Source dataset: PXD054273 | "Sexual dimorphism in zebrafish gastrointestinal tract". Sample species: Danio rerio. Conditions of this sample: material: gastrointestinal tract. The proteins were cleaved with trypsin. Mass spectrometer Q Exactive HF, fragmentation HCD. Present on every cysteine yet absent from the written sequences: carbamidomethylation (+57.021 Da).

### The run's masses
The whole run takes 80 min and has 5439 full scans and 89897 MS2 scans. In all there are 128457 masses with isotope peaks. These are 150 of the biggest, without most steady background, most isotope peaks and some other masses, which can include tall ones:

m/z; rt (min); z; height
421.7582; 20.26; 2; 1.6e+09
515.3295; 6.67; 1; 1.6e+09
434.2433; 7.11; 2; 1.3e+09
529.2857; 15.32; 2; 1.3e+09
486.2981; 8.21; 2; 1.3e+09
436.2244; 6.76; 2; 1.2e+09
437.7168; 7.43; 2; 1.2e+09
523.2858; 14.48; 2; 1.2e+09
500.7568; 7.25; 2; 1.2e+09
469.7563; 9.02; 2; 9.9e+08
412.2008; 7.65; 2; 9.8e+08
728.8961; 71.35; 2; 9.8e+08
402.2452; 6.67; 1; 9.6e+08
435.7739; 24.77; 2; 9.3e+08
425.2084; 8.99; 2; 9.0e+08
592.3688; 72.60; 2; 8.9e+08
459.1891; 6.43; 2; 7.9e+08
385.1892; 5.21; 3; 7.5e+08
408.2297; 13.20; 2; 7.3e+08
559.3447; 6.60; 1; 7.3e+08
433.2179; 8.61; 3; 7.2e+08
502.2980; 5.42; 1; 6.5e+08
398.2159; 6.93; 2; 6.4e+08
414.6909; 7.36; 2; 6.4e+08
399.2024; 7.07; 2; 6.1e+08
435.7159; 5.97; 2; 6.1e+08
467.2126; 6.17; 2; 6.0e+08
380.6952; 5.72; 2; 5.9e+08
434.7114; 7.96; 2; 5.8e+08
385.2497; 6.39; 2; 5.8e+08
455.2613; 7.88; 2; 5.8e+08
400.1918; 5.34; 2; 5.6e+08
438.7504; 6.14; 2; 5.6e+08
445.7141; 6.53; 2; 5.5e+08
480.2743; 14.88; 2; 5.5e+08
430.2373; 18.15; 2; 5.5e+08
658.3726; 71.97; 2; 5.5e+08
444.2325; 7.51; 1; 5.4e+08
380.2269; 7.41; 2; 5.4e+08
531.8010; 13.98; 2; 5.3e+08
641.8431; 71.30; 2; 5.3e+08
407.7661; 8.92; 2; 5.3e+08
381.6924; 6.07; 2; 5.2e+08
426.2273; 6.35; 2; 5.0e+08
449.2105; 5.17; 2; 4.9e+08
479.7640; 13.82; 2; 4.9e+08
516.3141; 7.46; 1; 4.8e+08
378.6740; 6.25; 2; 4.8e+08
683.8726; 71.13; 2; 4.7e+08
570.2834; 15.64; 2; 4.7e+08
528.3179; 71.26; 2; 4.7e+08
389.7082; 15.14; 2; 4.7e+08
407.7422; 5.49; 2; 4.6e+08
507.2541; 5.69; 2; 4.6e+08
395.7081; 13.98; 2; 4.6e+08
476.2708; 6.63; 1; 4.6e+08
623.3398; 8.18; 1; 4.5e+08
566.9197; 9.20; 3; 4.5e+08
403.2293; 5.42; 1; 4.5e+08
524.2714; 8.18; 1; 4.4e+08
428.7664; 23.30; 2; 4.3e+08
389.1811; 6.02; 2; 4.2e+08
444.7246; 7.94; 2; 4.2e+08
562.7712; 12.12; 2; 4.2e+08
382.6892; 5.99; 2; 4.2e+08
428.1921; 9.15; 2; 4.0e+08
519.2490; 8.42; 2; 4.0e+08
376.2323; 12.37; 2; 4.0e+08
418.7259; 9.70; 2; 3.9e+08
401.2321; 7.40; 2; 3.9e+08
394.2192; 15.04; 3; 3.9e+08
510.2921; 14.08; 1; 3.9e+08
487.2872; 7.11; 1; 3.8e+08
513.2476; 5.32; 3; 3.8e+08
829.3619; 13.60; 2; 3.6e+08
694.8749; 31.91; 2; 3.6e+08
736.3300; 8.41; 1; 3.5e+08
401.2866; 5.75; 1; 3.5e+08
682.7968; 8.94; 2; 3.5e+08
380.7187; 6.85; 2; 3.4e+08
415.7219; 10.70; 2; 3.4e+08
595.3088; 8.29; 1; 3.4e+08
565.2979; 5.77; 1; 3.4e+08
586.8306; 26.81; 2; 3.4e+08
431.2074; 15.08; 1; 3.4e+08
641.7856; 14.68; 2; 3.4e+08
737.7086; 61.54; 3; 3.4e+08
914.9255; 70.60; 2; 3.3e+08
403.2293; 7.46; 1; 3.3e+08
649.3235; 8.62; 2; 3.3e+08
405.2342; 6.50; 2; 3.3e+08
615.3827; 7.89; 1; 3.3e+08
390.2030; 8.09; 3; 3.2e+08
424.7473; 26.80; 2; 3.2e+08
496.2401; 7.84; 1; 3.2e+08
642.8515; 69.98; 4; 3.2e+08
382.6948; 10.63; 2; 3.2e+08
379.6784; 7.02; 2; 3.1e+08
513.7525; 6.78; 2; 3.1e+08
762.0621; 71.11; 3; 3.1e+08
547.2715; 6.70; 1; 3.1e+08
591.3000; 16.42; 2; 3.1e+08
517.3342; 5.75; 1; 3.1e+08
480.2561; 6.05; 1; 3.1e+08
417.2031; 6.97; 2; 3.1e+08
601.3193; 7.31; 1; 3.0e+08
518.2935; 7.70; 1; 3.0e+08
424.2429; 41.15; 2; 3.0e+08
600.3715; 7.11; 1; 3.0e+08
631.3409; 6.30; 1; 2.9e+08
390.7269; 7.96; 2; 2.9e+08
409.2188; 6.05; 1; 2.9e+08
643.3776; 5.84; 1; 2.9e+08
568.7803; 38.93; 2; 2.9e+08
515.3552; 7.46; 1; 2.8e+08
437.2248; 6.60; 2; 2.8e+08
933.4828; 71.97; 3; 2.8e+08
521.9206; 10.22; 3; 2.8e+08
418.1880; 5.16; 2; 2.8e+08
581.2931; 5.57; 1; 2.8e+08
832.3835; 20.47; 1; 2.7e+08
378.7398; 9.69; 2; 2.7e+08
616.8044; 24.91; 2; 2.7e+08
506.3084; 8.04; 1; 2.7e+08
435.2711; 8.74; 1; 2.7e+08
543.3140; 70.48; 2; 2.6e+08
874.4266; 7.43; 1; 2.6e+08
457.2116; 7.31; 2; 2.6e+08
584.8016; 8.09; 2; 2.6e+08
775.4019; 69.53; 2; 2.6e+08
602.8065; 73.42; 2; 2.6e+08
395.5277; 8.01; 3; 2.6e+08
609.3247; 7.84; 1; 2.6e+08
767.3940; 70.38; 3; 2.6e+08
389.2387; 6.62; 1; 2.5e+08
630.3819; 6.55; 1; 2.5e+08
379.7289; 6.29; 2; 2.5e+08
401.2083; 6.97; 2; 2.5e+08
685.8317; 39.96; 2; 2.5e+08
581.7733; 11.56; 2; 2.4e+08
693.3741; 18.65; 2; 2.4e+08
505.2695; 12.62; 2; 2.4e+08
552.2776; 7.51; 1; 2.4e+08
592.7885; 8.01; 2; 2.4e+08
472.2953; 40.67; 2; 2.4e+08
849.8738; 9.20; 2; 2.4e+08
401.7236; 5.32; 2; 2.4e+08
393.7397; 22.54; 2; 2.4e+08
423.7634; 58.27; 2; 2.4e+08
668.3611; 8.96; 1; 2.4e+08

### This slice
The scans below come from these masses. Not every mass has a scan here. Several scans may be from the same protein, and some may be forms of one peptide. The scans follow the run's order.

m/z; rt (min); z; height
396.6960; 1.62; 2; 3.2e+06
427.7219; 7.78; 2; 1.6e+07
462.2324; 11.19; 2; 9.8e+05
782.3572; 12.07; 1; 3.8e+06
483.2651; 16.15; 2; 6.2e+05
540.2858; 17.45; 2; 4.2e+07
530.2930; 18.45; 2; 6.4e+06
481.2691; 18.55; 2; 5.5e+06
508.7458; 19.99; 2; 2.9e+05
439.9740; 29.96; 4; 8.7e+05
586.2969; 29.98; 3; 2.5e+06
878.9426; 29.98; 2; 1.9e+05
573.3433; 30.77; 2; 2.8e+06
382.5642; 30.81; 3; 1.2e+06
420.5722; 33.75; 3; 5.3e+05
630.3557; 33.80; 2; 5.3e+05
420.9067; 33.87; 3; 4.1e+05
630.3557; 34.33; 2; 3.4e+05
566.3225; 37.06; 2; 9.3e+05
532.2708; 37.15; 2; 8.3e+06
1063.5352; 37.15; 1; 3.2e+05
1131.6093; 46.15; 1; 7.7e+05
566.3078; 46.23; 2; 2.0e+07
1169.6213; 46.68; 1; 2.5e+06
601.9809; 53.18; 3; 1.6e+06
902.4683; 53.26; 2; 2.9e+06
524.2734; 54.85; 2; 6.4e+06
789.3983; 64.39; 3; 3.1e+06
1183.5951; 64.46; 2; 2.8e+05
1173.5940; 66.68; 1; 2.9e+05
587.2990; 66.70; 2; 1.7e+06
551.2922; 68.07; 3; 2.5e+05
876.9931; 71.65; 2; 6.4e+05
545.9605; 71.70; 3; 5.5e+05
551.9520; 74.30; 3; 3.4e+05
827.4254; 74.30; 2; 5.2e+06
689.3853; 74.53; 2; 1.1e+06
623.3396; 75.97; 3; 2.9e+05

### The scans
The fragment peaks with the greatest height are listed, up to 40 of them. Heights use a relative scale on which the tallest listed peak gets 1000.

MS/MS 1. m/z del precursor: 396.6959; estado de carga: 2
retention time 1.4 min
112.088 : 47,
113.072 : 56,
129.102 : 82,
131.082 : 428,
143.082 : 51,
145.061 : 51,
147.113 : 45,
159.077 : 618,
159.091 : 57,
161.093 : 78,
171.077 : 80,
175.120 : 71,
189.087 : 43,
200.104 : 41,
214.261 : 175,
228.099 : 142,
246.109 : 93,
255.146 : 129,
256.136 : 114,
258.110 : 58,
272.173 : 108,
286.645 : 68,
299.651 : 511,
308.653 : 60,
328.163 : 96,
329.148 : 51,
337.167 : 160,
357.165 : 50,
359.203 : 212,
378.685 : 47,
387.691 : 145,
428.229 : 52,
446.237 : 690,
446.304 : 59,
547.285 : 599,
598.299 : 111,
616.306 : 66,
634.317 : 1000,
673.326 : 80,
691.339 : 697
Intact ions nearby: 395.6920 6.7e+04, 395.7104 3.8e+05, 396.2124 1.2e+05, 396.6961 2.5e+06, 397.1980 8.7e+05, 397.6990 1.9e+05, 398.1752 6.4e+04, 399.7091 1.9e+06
Best candidate: TGSTSSPR
How sure: 99%
From: chymotrypsin (ctrl, Q66HW9)
Explained peaks:
y1 175.120
y2 272.173
y3 359.203
y4 446.237
y5 547.285
y6 634.317
y7 691.339
b2 159.077
b3 246.109
y2-NH3 255.146
y4-H2O 428.229
y6-H2O 616.306
y6-H2O^2+ 308.653
y7-H2O 673.326
y7-H2O^2+ 337.167
b3-H2O 228.099
b4-H2O 329.148
a2 131.082
p-H2O^2+ 387.691
internal GS 145.061
internal ST-CO 161.093
internal ST-H2O 171.077
internal ST 189.087
immonium R-NH3 112.088

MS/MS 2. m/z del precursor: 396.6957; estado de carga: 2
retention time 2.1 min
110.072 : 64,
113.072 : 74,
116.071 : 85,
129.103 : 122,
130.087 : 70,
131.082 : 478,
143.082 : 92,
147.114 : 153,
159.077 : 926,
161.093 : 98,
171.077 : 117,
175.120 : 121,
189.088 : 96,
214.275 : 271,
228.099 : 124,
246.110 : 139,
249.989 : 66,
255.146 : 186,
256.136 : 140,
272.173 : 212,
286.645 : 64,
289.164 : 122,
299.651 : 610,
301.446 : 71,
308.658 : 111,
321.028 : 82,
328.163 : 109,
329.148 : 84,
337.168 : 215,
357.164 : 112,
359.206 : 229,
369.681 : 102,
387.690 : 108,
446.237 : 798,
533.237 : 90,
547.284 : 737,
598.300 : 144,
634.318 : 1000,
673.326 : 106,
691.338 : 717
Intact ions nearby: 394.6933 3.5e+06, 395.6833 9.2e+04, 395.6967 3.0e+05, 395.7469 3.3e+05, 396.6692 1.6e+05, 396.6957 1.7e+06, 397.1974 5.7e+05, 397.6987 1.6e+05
The same precursor as scan 1. Shared peaks include that scan's b3, y1, y2, y3, y4, y5, y6 and y7.
Best candidate: TGSTSSPR
How sure: 99%
From: chymotrypsin (ctrl, Q66HW9)
Explained peaks:
y1 175.120
y2 272.173
y3 359.206
y4 446.237
y5 547.284
y6 634.318
y7 691.338
b2 159.077
b3 246.110
y2-NH3 255.146
y6-H2O^2+ 308.658
y7-H2O 673.326
y7-H2O^2+ 337.168
b3-H2O 228.099
b4-H2O 329.148
a2 131.082
p-H2O^2+ 387.690
internal ST-CO 161.093
internal ST-H2O 171.077
internal ST 189.088

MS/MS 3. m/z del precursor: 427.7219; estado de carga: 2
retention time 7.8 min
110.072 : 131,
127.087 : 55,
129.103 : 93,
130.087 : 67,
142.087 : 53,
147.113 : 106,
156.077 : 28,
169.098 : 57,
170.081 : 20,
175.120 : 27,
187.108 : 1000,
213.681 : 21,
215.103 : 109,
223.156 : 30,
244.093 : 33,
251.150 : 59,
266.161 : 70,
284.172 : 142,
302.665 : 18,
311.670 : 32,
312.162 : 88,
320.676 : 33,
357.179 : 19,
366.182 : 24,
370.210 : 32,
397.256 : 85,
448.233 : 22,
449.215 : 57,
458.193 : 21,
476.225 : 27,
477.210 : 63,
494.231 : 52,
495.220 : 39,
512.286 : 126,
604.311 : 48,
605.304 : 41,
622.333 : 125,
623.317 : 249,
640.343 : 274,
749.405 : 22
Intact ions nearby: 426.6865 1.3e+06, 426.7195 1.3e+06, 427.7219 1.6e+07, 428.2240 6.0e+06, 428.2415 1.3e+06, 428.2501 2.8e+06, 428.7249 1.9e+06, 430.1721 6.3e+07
Best candidate: DVQDLHK
How sure: 99%
From: poly(ADP-ribose) glycohydrolase (parga, E7F2B6)
Explained peaks:
y1 147.113
y2 284.172
y3 397.256
y4 512.286
y5 640.343
y5^2+ 320.676
y6^2+ 370.210
b2 215.103
b4 458.193
y1-H2O 129.103
y1-NH3 130.087
y2-H2O 266.161
y5-H2O 622.333
y5-NH3 623.317
y5-H2O^2+ 311.670
y5-NH3^2+ 312.162
a2 187.108
internal LH-CO 223.156
internal QD 244.093
internal LH 251.150
internal QDL 357.179
immonium H 110.072

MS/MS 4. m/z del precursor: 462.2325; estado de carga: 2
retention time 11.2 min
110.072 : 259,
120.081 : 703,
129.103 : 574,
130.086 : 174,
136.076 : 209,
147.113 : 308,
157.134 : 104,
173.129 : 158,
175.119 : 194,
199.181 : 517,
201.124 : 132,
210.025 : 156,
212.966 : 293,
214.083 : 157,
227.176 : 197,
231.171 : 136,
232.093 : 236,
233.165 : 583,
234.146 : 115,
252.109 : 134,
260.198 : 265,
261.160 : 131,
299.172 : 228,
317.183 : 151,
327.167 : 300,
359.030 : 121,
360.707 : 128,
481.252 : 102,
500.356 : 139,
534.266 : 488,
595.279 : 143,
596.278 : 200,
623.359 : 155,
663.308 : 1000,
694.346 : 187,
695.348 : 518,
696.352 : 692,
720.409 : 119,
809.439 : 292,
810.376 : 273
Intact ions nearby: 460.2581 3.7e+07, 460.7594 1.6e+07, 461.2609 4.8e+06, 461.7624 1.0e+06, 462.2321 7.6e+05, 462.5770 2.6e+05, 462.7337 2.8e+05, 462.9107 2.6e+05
Best candidate: LFEGSSQR
How sure: 80%
From: poly(ADP-ribose) glycohydrolase (parga, E7F2B6), if the peptide is right
Explained peaks:
y1 175.119
y6 663.308
y7 810.376
b2 261.160
a2 233.165
internal GSS-H2O 214.083
internal GSS 232.093
immonium F 120.081

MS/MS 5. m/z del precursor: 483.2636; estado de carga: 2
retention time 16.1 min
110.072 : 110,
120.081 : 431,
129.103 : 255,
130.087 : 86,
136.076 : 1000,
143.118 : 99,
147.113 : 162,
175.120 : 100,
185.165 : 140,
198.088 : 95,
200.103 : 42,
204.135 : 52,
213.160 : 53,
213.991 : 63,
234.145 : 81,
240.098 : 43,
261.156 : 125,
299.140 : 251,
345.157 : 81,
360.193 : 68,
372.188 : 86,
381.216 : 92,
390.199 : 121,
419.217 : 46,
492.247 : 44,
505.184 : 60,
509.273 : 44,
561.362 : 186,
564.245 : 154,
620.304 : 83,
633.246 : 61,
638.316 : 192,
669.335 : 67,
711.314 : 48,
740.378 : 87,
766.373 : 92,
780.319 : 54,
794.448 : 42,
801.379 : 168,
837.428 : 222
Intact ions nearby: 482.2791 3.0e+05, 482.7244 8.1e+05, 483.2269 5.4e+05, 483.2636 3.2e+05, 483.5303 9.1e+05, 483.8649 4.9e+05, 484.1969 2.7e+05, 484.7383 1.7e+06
Best candidate: KPAFFAER
How sure: 85%
From: Annexin A4 isoform X1 (anxa4, A0AC58GJ28)
Explained peaks:
y1 175.120
y5 669.335
y6 740.378
y7 837.428
y7^2+ 419.217
immonium F 120.081

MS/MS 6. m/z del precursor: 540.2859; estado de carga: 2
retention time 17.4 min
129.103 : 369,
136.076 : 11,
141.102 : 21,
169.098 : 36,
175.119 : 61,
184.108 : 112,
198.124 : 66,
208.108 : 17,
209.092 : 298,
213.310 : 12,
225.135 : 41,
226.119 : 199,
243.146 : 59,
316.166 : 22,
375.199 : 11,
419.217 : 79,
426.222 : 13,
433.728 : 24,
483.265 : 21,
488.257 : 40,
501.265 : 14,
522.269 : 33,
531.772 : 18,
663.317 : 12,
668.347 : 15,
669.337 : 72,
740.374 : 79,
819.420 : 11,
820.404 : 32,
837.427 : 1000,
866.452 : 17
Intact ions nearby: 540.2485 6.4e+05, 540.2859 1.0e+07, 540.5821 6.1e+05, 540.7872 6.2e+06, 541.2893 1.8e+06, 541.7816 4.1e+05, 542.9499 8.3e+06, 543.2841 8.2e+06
Compared with scan 5, the neutral mass is about 114.04 Da heavier. The peaks in common include that scan's y1, y5, y6, y7 and y7^2+.
Best candidate: NKPAFFAER
How sure: 99%
From: Annexin A4 isoform X1 (anxa4, A0AC58GJ28)
Explained peaks:
y1 175.119
y3 375.199
y4 522.269
y5 669.337
y6 740.374
y7 837.427
y7^2+ 419.217
y8^2+ 483.265
b2 243.146
y7-H2O 819.420
y7-NH3 820.404
b2-H2O 225.135
b2-NH3 226.119
p-NH3^2+ 531.772
internal PA-CO 141.102
internal PA 169.098
internal PAF 316.166
internal PAFFAE 663.317

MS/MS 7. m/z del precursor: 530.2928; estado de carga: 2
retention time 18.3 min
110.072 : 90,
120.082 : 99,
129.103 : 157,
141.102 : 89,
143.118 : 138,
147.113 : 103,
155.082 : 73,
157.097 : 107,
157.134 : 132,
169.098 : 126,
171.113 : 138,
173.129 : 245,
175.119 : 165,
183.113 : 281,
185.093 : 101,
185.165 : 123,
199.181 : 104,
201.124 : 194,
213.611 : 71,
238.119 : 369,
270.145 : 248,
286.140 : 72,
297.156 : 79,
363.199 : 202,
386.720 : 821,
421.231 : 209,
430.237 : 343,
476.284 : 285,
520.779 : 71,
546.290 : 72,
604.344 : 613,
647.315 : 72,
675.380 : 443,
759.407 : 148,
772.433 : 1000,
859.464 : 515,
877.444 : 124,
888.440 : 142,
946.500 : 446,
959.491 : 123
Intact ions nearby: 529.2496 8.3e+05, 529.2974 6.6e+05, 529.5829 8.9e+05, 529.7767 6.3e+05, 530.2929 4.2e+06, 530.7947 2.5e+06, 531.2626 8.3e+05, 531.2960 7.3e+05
Best candidate: LSSPAQLTSR
How sure: 99%
From: chymotrypsin (ctrl, Q66HW9)
Explained peaks:
y1 175.119
y3 363.199
y4 476.284
y5 604.344
y6 675.380
y7 772.433
y7^2+ 386.720
y8 859.464
y8^2+ 430.237
y9 946.500
b2 201.124
y8-H2O^2+ 421.231
b2-H2O 183.113
b3-H2O 270.145
a2 173.129
internal PA-CO 141.102
internal SP-CO 157.097
internal PA 169.098
internal SP 185.093
internal PAQ 297.156

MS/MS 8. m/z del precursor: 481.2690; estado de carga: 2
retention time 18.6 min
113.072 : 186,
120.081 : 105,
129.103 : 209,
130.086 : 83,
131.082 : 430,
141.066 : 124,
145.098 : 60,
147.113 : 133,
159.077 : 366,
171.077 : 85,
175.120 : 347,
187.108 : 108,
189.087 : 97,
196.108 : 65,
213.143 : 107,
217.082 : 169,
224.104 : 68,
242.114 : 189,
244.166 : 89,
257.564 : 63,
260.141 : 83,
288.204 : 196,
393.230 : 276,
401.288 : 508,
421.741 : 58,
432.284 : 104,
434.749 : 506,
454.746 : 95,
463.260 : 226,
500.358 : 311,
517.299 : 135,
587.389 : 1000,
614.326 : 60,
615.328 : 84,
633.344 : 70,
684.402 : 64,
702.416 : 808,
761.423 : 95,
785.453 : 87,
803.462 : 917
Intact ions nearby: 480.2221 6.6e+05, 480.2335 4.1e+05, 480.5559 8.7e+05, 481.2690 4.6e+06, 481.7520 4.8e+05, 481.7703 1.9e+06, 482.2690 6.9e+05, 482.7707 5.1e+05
Best candidate: GTTDSVLIR
How sure: 99%
From: Annexin A4 isoform X1 (anxa4, A0AC58GJ28)
Explained peaks:
y1 175.120
y2 288.204
y3 401.288
y4 500.358
y5 587.389
y6 702.416
y7 803.462
b2 159.077
y6-H2O 684.402
y7-H2O 785.453
y7-H2O^2+ 393.230
b2-H2O 141.066
b3-H2O 242.114
a2 131.082
internal SV 187.108
internal TD-CO 189.087
internal TD 217.082

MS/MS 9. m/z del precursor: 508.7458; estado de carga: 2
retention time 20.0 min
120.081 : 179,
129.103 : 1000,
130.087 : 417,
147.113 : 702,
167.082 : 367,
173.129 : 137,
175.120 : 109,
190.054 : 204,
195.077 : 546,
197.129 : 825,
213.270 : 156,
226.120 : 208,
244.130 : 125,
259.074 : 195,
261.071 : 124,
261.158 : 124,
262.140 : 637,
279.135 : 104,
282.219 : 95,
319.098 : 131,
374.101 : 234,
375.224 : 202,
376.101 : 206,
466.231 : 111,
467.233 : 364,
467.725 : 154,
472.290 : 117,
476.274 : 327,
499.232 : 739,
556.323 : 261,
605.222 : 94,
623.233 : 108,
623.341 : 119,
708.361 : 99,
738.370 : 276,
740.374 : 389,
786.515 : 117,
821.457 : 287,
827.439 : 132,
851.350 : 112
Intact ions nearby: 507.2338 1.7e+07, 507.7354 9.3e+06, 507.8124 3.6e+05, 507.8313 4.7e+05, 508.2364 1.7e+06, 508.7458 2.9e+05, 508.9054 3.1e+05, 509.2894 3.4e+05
Best candidate: [Acetyl]-M[Oxidation]EAAPGGLGR
How sure: 90%
From: Si:dkeyp-72e1.6 (si:dkeyp-72e1.6, E7F694)
Explained peaks:
y1 175.120
y6 556.323
y9 827.439
b1 190.054
b2 319.098
Apparently also in the isolation window: QM[Oxidation]DFTLDK (2+), giving y1 147.113, y2 262.140, y3 375.224, y4 476.274, y5 623.341, y6 738.370

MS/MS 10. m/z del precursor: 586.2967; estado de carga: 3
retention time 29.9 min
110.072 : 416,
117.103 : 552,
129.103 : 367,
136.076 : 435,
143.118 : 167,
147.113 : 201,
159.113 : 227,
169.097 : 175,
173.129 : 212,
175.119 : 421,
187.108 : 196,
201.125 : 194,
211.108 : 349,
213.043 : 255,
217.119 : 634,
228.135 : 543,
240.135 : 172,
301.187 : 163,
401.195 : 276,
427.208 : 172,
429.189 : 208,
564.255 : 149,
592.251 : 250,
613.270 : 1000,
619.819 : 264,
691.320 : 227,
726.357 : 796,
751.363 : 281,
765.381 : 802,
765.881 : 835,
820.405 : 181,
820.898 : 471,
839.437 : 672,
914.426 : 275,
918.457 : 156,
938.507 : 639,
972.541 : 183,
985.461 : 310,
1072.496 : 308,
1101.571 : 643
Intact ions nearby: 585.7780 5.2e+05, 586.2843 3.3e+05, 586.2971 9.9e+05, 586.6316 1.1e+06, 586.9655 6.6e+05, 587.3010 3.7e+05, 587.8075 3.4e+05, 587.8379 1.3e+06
Best candidate: VQAGYHYVILGEHDR
How sure: 99%
From: chymotrypsin (ctrl, Q66HW9)
Explained peaks:
y1 175.119
y3 427.208
y5 613.270
y6 726.357
y7 839.437
y8 938.507
y9 1101.571
y10^2+ 619.819
y13^2+ 765.381
b2 228.135
b8 918.457
y14-H2O^2+ 820.405
y14-NH3^2+ 820.898
b2-NH3 211.108
internal AGYH 429.189
immonium H 110.072
immonium Y 136.076
y13^2+ isotope 765.881

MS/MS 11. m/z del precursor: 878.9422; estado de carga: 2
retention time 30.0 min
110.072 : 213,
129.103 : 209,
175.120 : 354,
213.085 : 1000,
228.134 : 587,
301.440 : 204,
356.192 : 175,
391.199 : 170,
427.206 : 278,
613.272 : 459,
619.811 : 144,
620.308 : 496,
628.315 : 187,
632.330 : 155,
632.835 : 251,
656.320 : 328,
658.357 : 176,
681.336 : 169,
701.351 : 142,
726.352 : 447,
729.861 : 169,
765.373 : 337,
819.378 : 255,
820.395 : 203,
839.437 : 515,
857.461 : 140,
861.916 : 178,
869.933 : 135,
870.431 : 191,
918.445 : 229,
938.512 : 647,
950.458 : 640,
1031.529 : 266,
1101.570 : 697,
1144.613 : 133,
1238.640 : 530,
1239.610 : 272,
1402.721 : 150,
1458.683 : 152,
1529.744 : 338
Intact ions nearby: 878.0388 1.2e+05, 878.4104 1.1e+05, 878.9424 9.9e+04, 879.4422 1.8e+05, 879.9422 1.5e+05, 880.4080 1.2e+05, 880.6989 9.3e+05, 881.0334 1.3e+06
Same neutral mass as scan 10, at another charge and at about the same time. Shared peaks include scan 10's y3, y5, y6, y7, y8, y9, y10^2+ and y13^2+.
Best candidate: VQAGYHYVILGEHDR
How sure: 99%
From: chymotrypsin (ctrl, Q66HW9)
Explained peaks:
y1 175.120
y3 427.206
y5 613.272
y6 726.352
y7 839.437
y8 938.512
y9 1101.570
y10 1238.640
y10^2+ 619.811
y11^2+ 701.351
y12^2+ 729.861
y13 1529.744
y13^2+ 765.373
b2 228.134
b4 356.192
b6 656.320
b7 819.378
b8 918.445
b9 1031.529
b10 1144.613
y14-H2O^2+ 820.395
p-H2O^2+ 869.933
p-NH3^2+ 870.431
immonium H 110.072

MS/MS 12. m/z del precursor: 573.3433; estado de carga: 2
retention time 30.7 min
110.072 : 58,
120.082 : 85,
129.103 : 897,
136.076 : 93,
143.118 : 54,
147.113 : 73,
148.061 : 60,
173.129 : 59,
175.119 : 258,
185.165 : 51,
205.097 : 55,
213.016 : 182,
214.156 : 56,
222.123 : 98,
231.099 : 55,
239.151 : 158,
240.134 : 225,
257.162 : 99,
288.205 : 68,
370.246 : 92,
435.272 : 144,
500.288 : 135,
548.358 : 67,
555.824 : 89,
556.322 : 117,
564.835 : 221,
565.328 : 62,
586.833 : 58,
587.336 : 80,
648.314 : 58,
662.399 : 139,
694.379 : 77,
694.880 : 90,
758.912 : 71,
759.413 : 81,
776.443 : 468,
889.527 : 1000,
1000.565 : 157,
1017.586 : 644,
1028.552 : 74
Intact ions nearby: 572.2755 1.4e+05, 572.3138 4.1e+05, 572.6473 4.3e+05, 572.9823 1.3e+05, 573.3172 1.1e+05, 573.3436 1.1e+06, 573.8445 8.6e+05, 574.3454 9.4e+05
Best candidate: KQINNIFLR
How sure: 99%
From: Serine/threonine protein phosphatase 2A regulatory subunit (ppp2r5eb, Q7ZUQ2)
Explained peaks:
y1 175.119
y2 288.205
y3 435.272
y4 548.358
y5 662.399
y6 776.443
y7 889.527
y8 1017.586
b2 257.162
b3 370.246
y6-NH3 759.413
y8-NH3 1000.565
b2-H2O 239.151
b2-NH3 240.134
p-NH3^2+ 564.835
immonium F 120.082

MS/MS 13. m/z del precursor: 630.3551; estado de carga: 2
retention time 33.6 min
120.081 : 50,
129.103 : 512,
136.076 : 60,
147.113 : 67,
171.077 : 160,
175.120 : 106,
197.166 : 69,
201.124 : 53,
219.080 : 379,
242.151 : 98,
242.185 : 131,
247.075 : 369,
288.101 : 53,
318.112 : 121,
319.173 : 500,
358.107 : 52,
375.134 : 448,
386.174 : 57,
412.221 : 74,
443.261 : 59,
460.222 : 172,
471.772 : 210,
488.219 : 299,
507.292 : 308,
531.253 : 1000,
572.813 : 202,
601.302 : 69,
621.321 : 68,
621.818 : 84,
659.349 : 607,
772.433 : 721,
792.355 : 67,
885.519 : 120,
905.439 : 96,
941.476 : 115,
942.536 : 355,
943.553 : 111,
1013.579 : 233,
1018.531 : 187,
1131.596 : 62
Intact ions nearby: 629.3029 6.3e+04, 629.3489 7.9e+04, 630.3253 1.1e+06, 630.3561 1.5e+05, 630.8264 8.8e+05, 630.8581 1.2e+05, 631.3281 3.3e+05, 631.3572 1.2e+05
Best candidate: KILLELCGGEK
How sure: 90%
From: Annexin A4 isoform X1 (anxa4, A0AC58GJ28)
Explained peaks:
y1 147.113
y7 792.355
y8 905.439
y9 1018.531
y10 1131.596
b2 242.185
y1-H2O 129.103
Apparently also in the isolation window: DMAGLLKPDSGR (2+), giving y1 175.120, b2 247.075, b3 318.112, y3 319.173, b4 375.134, b5 488.219, y5 531.253, b6 601.302, y6 659.349, y7 772.433, y8 885.519, b9 941.476, y9 942.536, y10 1013.579

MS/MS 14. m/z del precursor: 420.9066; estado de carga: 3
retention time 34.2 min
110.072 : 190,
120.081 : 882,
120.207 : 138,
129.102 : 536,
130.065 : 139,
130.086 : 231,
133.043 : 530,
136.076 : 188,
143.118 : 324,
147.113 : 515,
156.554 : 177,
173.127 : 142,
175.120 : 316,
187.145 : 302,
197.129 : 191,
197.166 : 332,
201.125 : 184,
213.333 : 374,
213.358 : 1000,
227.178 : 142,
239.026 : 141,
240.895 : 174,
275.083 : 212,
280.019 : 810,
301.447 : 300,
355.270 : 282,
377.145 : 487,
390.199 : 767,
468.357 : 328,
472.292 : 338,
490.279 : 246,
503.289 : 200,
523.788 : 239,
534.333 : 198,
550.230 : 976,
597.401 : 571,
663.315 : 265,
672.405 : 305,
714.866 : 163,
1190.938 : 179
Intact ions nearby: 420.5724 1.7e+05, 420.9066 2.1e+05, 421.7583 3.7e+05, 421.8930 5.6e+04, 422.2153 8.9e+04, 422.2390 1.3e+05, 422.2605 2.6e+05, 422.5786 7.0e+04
Best candidate: KILLELCGGEK selected as M+1
How sure: 99%
From: Annexin A4 isoform X1 (anxa4, A0AC58GJ28)
Explained peaks:
y1 147.113
y4 390.199
y5 550.230
y6 663.315
b3 355.270
b4 468.357
b5 597.401
y1-H2O 129.102
y1-NH3 130.086
internal CGG 275.083
immonium C(cam) 133.043

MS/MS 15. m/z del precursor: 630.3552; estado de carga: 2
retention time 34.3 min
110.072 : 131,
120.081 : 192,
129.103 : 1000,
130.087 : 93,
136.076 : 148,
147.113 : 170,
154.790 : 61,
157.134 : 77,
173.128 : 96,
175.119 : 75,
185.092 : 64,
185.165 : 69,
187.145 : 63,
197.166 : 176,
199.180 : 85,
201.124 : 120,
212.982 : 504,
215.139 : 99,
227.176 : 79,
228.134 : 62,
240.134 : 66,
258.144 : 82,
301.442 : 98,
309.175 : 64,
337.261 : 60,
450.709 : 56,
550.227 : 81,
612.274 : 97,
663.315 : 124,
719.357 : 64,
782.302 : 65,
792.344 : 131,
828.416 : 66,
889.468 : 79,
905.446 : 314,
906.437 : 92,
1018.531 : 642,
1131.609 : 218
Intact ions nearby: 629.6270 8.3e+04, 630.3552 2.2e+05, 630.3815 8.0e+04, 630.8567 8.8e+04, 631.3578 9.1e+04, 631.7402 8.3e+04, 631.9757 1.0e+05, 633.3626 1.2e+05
Same precursor as scan 13. Recurring here: scan 13's y1, y7, y8, y9 and y10.
Best candidate: KILLELCGGEK
How sure: 99%
From: Annexin A4 isoform X1 (anxa4, A0AC58GJ28)
Explained peaks:
y1 147.113
y5 550.227
y6 663.315
y7 792.344
y8 905.446
y9 1018.531
y10 1131.609
y1-H2O 129.103
y1-NH3 130.087
y2-H2O 258.144
b3-H2O 337.261

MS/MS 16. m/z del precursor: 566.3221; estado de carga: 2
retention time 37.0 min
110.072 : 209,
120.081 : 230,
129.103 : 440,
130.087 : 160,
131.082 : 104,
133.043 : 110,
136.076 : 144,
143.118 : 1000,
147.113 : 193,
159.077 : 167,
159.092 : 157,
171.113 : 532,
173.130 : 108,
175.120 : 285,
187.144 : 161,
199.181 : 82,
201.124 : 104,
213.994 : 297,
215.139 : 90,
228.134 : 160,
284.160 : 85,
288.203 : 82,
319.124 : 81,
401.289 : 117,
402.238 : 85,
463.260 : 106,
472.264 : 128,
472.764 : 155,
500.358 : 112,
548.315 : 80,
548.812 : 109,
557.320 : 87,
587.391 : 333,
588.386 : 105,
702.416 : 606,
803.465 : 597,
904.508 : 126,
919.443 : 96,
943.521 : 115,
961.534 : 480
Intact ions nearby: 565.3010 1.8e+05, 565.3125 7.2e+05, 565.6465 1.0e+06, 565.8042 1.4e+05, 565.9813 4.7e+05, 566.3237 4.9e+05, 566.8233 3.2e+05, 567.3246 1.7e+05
Relative to scan 8, this peptide measures about 170.11 Da heavier. Shared peaks include that scan's y1, y2, y3, y4, y5, y6 and y7.
Best candidate: GLGTTDSVLIR
How sure: 99%
From: Annexin A4 isoform X1 (anxa4, A0AC58GJ28)
Explained peaks:
y1 175.120
y2 288.203
y3 401.289
y4 500.358
y5 587.391
y6 702.416
y7 803.465
y7^2+ 402.238
y8 904.508
y9 961.534
b2 171.113
b3 228.134
y9-H2O 943.521
y9-H2O^2+ 472.264
y9-NH3^2+ 472.764
a2 143.118
p-H2O^2+ 557.320
internal GT-CO 131.082
internal GT 159.077

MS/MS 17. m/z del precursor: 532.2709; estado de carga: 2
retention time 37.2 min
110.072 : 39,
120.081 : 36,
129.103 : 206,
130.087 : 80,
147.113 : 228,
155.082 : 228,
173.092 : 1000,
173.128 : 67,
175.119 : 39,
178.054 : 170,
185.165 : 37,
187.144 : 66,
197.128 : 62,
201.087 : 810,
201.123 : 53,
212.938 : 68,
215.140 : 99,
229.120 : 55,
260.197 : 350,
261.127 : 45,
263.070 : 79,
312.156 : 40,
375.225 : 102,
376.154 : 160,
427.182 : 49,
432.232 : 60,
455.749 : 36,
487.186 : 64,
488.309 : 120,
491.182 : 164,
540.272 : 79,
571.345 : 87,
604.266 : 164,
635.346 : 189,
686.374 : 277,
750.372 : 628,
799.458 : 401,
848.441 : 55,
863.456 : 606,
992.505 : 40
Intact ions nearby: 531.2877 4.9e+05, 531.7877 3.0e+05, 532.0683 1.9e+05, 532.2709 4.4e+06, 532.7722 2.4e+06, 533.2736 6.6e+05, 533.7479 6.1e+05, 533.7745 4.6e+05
Best candidate: AEIDM[Oxidation]LDIK
How sure: 99%
From: Annexin A4 isoform X1 (anxa4, A0AC58GJ28)
Explained peaks:
y1 147.113
y2 260.197
y3 375.225
y4 488.309
y5 635.346
y6 750.372
y7 863.456
y7^2+ 432.232
y8 992.505
b2 201.087
y1-H2O 129.103
y1-NH3 130.087
y5-CH4SO 571.345
y6-CH4SO 686.374
y7-CH4SO 799.458
a2 173.092
internal ID-CO 201.123
internal ID 229.120
internal M[Oxidation]L 261.127
internal DM[Oxidation] 263.070
internal IDM[Oxidation] 376.154
internal DM[Oxidation]LD 491.182

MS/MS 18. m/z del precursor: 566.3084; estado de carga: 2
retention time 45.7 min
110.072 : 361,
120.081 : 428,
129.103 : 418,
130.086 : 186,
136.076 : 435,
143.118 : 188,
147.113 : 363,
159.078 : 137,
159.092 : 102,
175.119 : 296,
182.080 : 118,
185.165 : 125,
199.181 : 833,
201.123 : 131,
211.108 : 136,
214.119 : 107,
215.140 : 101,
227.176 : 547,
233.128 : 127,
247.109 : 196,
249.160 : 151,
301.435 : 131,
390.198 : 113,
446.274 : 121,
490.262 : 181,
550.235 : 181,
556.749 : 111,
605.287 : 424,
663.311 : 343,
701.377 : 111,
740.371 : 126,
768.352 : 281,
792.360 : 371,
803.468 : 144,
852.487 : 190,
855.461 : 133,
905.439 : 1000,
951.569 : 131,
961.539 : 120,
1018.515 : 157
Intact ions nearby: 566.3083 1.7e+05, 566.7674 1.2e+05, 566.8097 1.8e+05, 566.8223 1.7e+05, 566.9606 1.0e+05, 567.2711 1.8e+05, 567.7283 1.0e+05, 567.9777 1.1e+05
Against scan 13, this peptide measures about 128.09 Da lighter. Shared peaks include scan 13's y1, y7, y8 and y9.
Best candidate: ILLELCGGEK
How sure: 99%
From: Annexin A4 isoform X1 (anxa4, A0AC58GJ28)
Explained peaks:
y1 147.113
y4 390.198
y5 550.235
y6 663.311
y7 792.360
y8 905.439
y9 1018.515
b2 227.176
y1-H2O 129.103
y1-NH3 130.086
a2 199.181

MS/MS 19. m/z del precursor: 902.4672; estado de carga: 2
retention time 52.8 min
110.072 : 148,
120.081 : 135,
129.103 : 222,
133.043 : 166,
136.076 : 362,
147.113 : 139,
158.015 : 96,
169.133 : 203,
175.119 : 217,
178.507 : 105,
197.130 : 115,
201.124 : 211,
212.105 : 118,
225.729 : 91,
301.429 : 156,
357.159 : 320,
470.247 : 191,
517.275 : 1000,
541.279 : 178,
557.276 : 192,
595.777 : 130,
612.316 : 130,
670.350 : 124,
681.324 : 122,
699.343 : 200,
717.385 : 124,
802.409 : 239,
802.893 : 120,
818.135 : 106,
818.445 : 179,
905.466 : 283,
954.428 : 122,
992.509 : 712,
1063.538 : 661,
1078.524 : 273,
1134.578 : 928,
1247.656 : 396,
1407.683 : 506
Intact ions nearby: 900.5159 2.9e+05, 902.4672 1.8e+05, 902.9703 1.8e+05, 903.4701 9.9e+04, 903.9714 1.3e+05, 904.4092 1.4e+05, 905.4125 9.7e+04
Best candidate: ISPVCLAASSTSIPSGTR
How sure: 99%
From: chymotrypsin (ctrl, Q66HW9)
Explained peaks:
y1 175.119
y5 517.275
y7 717.385
y8 818.445
y9 905.466
y10 992.509
y11 1063.538
y12 1134.578
y13 1247.656
y14 1407.683
y16^2+ 802.409
b2 201.124
b5 557.276
b6 670.350
internal PV-CO 169.133
internal PV 197.130
internal PVC 357.159
internal PVCL 470.247
internal PVCLA 541.279
internal PVCLAA 612.316
immonium C(cam) 133.043

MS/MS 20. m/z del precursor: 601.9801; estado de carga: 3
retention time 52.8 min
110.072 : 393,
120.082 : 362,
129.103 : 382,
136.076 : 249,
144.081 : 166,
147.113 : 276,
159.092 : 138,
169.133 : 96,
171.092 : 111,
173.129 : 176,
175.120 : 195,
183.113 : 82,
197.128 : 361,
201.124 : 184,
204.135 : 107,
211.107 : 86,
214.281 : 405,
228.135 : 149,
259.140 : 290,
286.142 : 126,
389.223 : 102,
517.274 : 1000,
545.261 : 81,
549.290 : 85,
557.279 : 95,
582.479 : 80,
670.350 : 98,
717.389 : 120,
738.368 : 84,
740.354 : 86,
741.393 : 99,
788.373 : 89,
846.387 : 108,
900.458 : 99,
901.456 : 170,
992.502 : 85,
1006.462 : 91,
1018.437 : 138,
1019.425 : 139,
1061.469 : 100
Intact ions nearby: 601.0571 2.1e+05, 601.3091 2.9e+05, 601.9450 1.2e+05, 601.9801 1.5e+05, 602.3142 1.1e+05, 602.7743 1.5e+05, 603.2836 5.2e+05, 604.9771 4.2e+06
Same neutral mass as scan 19, in a different charge state and at about the same time. Recurring here: that scan's b2, b5, y1, y5, y7 and y10.
Best candidate: ISPVCLAASSTSIPSGTR
How sure: 90%
From: chymotrypsin (ctrl, Q66HW9)
Explained peaks:
y1 175.120
y5 517.274
y5^2+ 259.140
y7 717.389
y10 992.502
b2 201.124
b5 557.279
b7 741.393
b2-H2O 183.113
a2 173.129

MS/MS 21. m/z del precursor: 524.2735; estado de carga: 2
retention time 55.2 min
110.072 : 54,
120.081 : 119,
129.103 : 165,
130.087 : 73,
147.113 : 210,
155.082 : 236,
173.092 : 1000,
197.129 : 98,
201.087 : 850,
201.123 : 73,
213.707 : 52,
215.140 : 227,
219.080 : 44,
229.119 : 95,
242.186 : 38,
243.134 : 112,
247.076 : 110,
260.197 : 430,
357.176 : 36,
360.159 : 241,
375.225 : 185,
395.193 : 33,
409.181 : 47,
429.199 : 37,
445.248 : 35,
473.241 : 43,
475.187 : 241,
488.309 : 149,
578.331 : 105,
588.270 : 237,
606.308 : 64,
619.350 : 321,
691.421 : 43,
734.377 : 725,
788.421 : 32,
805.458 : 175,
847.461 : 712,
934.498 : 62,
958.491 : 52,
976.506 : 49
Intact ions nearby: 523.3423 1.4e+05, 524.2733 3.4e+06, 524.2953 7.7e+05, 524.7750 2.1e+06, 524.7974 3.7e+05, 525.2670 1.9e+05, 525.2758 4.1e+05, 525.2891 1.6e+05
Compared with scan 17, this peptide measures about 15.99 Da lighter. Shared peaks include that scan's b2, y1, y2, y3 and y4. Shifted by that mass: that scan's y5 to 619.350, y6 to 734.377, y7 to 847.461, y8 to 976.506.
Best candidate: AEIDMLDIK
How sure: 99%
From: Annexin A4 isoform X1 (anxa4, A0AC58GJ28)
Explained peaks:
y1 147.113
y2 260.197
y3 375.225
y4 488.309
y5 619.350
y6 734.377
y7 847.461
y8 976.506
b2 201.087
b4 429.199
y1-H2O 129.103
y1-NH3 130.087
y2-H2O 242.186
y8-H2O 958.491
a2 173.092
internal ID-CO 201.123
internal EI-CO 215.140
internal DM-CO 219.080
internal ID 229.119
internal EI 243.134
internal DM 247.076
internal IDM 360.159
internal IDML 473.241
internal DMLD 475.187

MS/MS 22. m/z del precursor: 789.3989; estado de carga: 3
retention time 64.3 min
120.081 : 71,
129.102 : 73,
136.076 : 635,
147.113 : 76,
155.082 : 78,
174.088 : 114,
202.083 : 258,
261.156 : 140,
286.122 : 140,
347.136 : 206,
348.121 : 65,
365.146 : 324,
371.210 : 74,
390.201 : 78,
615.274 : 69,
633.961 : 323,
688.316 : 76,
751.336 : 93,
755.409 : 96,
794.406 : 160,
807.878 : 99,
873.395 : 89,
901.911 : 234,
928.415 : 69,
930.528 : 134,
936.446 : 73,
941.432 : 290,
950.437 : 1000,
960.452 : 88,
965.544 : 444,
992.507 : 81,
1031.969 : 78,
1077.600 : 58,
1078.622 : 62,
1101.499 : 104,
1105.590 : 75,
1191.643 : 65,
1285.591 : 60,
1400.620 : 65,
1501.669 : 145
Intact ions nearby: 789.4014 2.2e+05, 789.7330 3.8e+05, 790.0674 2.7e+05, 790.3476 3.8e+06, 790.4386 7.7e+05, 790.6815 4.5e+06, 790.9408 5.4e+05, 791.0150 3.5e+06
Best candidate: AITHPYYNSQNFNNDITLLK
How sure: 90%
From: chymotrypsin (ctrl, Q66HW9)
Explained peaks:
y1 147.113
y8 930.528
y9 1077.600
y10 1191.643
b8 960.452
y1-H2O 129.102
immonium F 120.081
immonium Y 136.076

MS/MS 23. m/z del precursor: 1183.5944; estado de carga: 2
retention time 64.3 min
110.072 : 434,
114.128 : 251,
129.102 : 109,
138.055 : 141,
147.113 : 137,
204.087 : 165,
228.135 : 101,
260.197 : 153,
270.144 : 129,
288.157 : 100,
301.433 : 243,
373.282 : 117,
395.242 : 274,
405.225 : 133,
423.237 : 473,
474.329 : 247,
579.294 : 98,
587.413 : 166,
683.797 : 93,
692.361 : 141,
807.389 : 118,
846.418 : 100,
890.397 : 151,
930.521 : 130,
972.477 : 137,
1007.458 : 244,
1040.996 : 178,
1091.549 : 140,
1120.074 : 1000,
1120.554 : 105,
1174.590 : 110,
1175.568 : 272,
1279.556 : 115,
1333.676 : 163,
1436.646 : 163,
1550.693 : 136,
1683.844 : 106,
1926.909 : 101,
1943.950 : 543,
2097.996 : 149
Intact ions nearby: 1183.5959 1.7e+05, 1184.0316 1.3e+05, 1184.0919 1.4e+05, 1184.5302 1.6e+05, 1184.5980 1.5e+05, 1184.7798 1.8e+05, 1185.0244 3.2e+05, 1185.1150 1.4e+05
Best candidate: AITHPYYNSQNFNNDITLLK
How sure: 99%
From: chymotrypsin (ctrl, Q66HW9)
Explained peaks:
y1 147.113
y2 260.197
y3 373.282
y4 474.329
y5 587.413
y8 930.521
y14 1683.844
y16 1943.950
y16^2+ 972.477
y17^2+ 1040.996
y18^2+ 1091.549
b4 423.237
b7 846.418
b10 1175.568
b12 1436.646
b13 1550.693
b15^2+ 890.397
y1-H2O 129.102
y16-NH3 1926.909
b4-H2O 405.225
a4 395.242
p-H2O^2+ 1174.590
immonium H 110.072

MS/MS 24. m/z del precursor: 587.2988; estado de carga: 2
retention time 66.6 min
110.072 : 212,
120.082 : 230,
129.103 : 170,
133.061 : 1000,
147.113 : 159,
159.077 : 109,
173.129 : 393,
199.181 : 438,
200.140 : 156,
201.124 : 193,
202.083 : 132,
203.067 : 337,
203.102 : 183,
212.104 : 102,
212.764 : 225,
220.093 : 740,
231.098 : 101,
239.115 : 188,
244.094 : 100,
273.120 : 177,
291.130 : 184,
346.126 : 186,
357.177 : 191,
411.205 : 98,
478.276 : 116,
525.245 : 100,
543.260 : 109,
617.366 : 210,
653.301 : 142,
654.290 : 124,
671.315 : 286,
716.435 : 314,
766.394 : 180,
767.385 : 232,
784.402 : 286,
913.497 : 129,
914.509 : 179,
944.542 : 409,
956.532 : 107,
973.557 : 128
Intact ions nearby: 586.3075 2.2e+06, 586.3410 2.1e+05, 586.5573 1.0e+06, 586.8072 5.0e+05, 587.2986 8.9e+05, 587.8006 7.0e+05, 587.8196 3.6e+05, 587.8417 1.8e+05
Best candidate: QWIDQIVASN
How sure: 99%
From: chymotrypsin (ctrl, Q66HW9)
Explained peaks:
y1 133.061
y2 220.093
y3 291.130
b4 543.260
b5 671.315
b6 784.402
y2-H2O 202.083
y2-NH3 203.067
y3-H2O 273.120
b3-NH3 411.205
b4-H2O 525.245
b5-H2O 653.301
b5-NH3 654.290
b6-H2O 766.394
internal AS 159.077
internal DQ 244.094
internal IDQ 357.177
Apparently also in the isolation window: TEDIVSLIER (2+), giving b2 231.098, b3 346.126, y5 617.366, y6 716.435, y8 944.542

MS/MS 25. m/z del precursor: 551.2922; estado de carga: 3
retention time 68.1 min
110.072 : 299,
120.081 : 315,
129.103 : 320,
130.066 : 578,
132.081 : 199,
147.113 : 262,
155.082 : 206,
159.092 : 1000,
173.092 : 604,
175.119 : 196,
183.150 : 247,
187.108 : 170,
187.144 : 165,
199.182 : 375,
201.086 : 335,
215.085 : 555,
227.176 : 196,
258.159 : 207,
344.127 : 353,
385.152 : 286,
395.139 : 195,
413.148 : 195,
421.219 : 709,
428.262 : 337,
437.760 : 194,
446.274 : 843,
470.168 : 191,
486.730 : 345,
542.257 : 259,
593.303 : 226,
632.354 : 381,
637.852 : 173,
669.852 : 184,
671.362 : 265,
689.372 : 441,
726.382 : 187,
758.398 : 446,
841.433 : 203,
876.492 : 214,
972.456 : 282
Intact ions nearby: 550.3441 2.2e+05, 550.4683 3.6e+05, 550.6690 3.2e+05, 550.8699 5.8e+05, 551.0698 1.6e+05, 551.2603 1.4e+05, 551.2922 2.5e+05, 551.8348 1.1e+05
Against scan 17, this peptide measures about 588.33 Da heavier. Recurring here: scan 17's b2 and y1. Moved by the same mass, divided by the ion's charge: that scan's y7^2+ to 726.382 (y12^2+ here).
Best candidate: AEIDM[Oxidation]LDIKAEFLK
How sure: 60%
From: Annexin A4 isoform X1 (anxa4, A0AC58GJ28), if the peptide is right
Explained peaks:
y1 147.113
y11^2+ 669.852
y12^2+ 726.382
b2 201.086
y1-H2O 129.103
y11-CH4SO^2+ 637.852
a2 173.092
immonium F 120.081

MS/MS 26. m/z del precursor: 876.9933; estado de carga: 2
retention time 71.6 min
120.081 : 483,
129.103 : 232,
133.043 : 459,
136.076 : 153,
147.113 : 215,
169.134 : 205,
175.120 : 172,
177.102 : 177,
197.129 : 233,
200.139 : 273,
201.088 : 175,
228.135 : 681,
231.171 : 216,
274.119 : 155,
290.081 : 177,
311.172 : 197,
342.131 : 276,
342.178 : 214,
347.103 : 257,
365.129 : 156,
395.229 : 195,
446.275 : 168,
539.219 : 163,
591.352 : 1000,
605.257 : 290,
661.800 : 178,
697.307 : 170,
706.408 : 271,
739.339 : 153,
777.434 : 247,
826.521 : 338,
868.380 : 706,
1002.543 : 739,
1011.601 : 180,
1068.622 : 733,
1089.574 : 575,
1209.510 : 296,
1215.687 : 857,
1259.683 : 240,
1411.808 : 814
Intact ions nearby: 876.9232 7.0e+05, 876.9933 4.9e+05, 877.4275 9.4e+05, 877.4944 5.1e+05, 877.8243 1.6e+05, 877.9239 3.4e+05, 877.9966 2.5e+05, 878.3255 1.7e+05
Best candidate: NLNPVFGGQGPLLTGLR
How sure: 99%
From: Ubiquitin carboxyl-terminal hydrolase 8 isoform X1 (usp8, A0AC58HW33)
Explained peaks:
y1 175.120
y4 446.275
y8 826.521
y10 1011.601
y11 1068.622
y12 1215.687
y14 1411.808
y14^2+ 706.408
b2 228.135
b3 342.178
a2 200.139
internal NPV 311.172
immonium F 120.081
Apparently also in the isolation window: GFCEGLSPQWPVFTK (2+), giving y1 147.113, b3 365.129, y3 395.229, y5 591.352, y6 777.434, y8 1002.543, y9 1089.574, y11 1259.683

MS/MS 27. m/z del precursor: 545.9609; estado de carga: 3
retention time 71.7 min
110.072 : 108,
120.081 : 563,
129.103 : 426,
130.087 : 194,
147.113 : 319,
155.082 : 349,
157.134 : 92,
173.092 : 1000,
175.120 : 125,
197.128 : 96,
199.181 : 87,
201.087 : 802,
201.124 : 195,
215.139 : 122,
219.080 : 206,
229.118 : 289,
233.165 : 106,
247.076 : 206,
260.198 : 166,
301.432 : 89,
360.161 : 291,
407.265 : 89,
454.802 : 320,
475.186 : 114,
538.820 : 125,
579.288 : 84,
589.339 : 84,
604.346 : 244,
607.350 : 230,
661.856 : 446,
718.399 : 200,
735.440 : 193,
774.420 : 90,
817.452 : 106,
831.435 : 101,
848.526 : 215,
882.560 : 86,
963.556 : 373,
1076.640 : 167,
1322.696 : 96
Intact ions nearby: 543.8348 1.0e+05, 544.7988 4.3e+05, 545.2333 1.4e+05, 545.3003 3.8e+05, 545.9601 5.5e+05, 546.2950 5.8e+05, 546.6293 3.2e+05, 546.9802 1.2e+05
Relative to scan 21, the neutral mass is about 588.33 Da heavier. Recurring here: scan 21's b2, y1 and y2. Moved by the same mass: that scan's y3 to 963.556 (y8 here), y4 to 1076.640 (y9 here), y6 to 1322.696 (y11 here).
Best candidate: AEIDMLDIKAEFLK
How sure: 99%
From: Annexin A4 isoform X1 (anxa4, A0AC58GJ28)
Explained peaks:
y1 147.113
y2 260.198
y3 407.265
y5 607.350
y6 735.440
y7 848.526
y8 963.556
y9 1076.640
y9^2+ 538.820
y10^2+ 604.346
y11 1322.696
y11^2+ 661.856
y12^2+ 718.399
b2 201.087
y1-H2O 129.103
y1-NH3 130.087
y5-H2O 589.339
a2 173.092
internal ID-CO 201.124
internal DM-CO 219.080
internal ID 229.118
internal DM 247.076
internal IDM 360.161
internal DMLD 475.186
immonium F 120.081

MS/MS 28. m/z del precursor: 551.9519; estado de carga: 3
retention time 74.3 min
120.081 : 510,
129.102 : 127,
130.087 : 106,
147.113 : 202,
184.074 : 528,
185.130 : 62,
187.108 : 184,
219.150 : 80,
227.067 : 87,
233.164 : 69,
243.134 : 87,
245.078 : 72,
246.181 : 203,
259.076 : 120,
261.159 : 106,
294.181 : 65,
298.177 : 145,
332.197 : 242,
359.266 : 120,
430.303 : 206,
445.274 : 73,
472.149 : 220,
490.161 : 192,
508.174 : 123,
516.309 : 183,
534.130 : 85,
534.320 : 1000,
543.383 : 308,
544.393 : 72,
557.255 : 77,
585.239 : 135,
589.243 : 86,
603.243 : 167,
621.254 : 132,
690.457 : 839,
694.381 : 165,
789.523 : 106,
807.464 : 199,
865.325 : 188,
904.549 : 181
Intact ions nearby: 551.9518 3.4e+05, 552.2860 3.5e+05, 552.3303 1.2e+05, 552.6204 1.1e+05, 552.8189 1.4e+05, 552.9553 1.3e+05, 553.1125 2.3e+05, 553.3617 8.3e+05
Best candidate: EM[Oxidation]SGSLEDVFLAIVK
How sure: 99%
From: Annexin A4 isoform X1 (anxa4, A0AC58GJ28)
Explained peaks:
y1 147.113
y2 246.181
y3 359.266
y4 430.303
y5 543.383
y6 690.457
y7 789.523
y8 904.549
b5 508.174
b6 621.254
b8 865.325
y1-H2O 129.102
y1-NH3 130.087
b2-H2O 259.076
b5-H2O 490.161
b6-CH4SO 557.255
b6-H2O 603.243
internal LA 185.130
internal ED-H2O 227.067
internal FL-CO 233.164
internal LE 243.134
internal ED 245.078
internal FL 261.159
internal FLA 332.197
immonium F 120.081

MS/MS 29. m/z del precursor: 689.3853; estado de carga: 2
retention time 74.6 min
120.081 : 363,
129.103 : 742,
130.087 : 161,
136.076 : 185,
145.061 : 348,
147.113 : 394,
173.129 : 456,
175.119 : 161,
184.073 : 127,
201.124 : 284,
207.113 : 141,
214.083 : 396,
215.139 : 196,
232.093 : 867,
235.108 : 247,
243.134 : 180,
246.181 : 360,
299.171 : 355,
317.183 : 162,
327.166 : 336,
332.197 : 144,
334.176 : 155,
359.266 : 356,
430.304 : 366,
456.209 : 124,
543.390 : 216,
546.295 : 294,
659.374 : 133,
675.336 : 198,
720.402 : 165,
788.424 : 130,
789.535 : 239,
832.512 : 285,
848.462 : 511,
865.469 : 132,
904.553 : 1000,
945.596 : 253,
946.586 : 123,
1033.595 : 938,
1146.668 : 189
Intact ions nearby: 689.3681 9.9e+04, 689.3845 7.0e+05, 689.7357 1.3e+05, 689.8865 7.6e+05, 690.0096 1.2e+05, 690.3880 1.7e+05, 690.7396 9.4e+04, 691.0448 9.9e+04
Relative to scan 28, this peptide measures about 276.08 Da lighter. The peaks in common include that scan's y1, y2, y3, y4, y5 and y8. Shifted by that mass: that scan's b5 to 232.093 (b3 here).
Best candidate: SGSLEDVFLAIVK
How sure: 99%
From: Annexin A4 isoform X1 (anxa4, A0AC58GJ28)
Explained peaks:
y1 147.113
y2 246.181
y3 359.266
y4 430.304
y5 543.390
y8 904.553
y9 1033.595
b2 145.061
b3 232.093
y1-H2O 129.103
y1-NH3 130.087
b3-H2O 214.083
b4-H2O 327.166
b5-H2O 456.209
internal SL-CO 173.129
internal SL 201.124
internal LE-CO 215.139
internal LE 243.134
internal FLA 332.197
immonium F 120.081

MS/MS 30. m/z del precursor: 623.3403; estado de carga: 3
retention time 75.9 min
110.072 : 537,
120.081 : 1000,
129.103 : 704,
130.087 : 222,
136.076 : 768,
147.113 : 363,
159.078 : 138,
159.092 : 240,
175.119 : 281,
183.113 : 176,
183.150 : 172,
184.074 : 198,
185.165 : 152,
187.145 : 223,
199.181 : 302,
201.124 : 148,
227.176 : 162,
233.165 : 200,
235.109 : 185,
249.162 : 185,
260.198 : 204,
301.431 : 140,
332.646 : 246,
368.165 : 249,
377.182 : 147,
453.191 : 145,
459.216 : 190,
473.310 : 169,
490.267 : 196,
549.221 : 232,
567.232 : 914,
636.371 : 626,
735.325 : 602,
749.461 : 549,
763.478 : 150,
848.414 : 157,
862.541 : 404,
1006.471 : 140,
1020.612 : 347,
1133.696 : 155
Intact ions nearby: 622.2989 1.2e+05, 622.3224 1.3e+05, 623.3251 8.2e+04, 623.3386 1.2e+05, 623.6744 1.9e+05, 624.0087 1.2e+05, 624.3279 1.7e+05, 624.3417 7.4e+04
Best candidate: EHWNPAISALIYNVLK
How sure: 99%
From: a variant or close relative of Serine/threonine protein phosphatase 2A regulatory subunit (ppp2r5eb, Q7ZUQ2)
Explained peaks:
y1 147.113
y2 260.198
y4 473.310
y5 636.371
y6 749.461
y7 862.541
y9 1020.612
y10 1133.696
b3 453.191
b4 567.232
b5^2+ 332.646
b6 735.325
b6^2+ 368.165
b7 848.414
b9 1006.471
y1-H2O 129.103
y1-NH3 130.087
b4-H2O 549.221
b8-H2O^2+ 459.216
internal SA 159.078
internal IS-H2O 183.113
internal LI-CO 199.181
internal IS 201.124
internal LI 227.176
internal YNV 377.182
internal IYNV 490.267
immonium H 110.072
immonium Y 136.076
immonium W 159.092

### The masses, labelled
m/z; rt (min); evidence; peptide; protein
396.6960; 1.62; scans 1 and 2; TGSTSSPR; ctrl
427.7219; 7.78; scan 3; DVQDLHK; parga
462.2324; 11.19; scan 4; LFEGSSQR (uncertain); parga, if the peptide is right
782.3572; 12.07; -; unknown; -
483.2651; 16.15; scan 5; KPAFFAER; anxa4
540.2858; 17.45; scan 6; NKPAFFAER; anxa4
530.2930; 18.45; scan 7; LSSPAQLTSR; ctrl
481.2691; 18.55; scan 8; GTTDSVLIR; anxa4
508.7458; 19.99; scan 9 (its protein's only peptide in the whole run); [Acetyl]-M[Oxidation]EAAPGGLGR; si:dkeyp-72e1.6 (rests on one peptide)
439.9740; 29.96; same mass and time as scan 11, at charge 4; VQAGYHYVILGEHDR; ctrl
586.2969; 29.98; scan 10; VQAGYHYVILGEHDR; ctrl
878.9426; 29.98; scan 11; VQAGYHYVILGEHDR; ctrl
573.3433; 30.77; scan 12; KQINNIFLR; ppp2r5eb
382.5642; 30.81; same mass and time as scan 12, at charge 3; KQINNIFLR; ppp2r5eb
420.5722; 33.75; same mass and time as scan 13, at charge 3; KILLELCGGEK; anxa4
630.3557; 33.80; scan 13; KILLELCGGEK; anxa4
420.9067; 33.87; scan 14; KILLELCGGEK selected as M+1; anxa4
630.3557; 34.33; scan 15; KILLELCGGEK; anxa4
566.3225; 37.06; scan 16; GLGTTDSVLIR; anxa4
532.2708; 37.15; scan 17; AEIDM[Oxidation]LDIK; anxa4
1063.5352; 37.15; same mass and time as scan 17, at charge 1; AEIDM[Oxidation]LDIK; anxa4
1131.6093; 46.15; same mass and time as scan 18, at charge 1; ILLELCGGEK; anxa4
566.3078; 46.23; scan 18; ILLELCGGEK; anxa4
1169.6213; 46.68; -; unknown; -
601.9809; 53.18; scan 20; ISPVCLAASSTSIPSGTR; ctrl
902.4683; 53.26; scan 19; ISPVCLAASSTSIPSGTR; ctrl
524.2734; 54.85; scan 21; AEIDMLDIK; anxa4
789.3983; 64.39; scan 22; AITHPYYNSQNFNNDITLLK; ctrl
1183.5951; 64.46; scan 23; AITHPYYNSQNFNNDITLLK; ctrl
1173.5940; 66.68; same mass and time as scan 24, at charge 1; QWIDQIVASN; ctrl
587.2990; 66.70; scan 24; QWIDQIVASN; ctrl
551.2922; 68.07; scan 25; AEIDM[Oxidation]LDIKAEFLK (uncertain); anxa4, if the peptide is right
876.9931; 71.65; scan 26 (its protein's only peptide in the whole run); NLNPVFGGQGPLLTGLR; usp8 (rests on one peptide)
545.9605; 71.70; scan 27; AEIDMLDIKAEFLK; anxa4
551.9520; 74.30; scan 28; EM[Oxidation]SGSLEDVFLAIVK; anxa4
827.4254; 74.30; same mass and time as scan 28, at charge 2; EM[Oxidation]SGSLEDVFLAIVK; anxa4
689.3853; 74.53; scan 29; SGSLEDVFLAIVK; anxa4
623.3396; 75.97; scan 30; EHWNPAISALIYNVLK; a variant or close relative of ppp2r5eb

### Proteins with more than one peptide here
- Scans 1, 2, 7, 10, 11, 19, 20, 22, 23 and 24: 6 peptides of chymotrypsin (ctrl, Q66HW9). These scans cover residues 76-90, 105-152, 161-168 and 252-261 of its 261 residues.
- Scans 5, 6, 8, 13, 14, 15, 16, 17, 18, 21, 27, 28 and 29: 10 peptides of Annexin A4 isoform X1 (anxa4, A0AC58GJ28). These scans cover residues 229-243, 247-255, 262-272, 278-291 and 311-321 of its 321 residues. Scan 25 may belong here too.
- Scans 12 and 30: 2 peptides of Serine/threonine protein phosphatase 2A regulatory subunit (ppp2r5eb, Q7ZUQ2) or of its close relatives.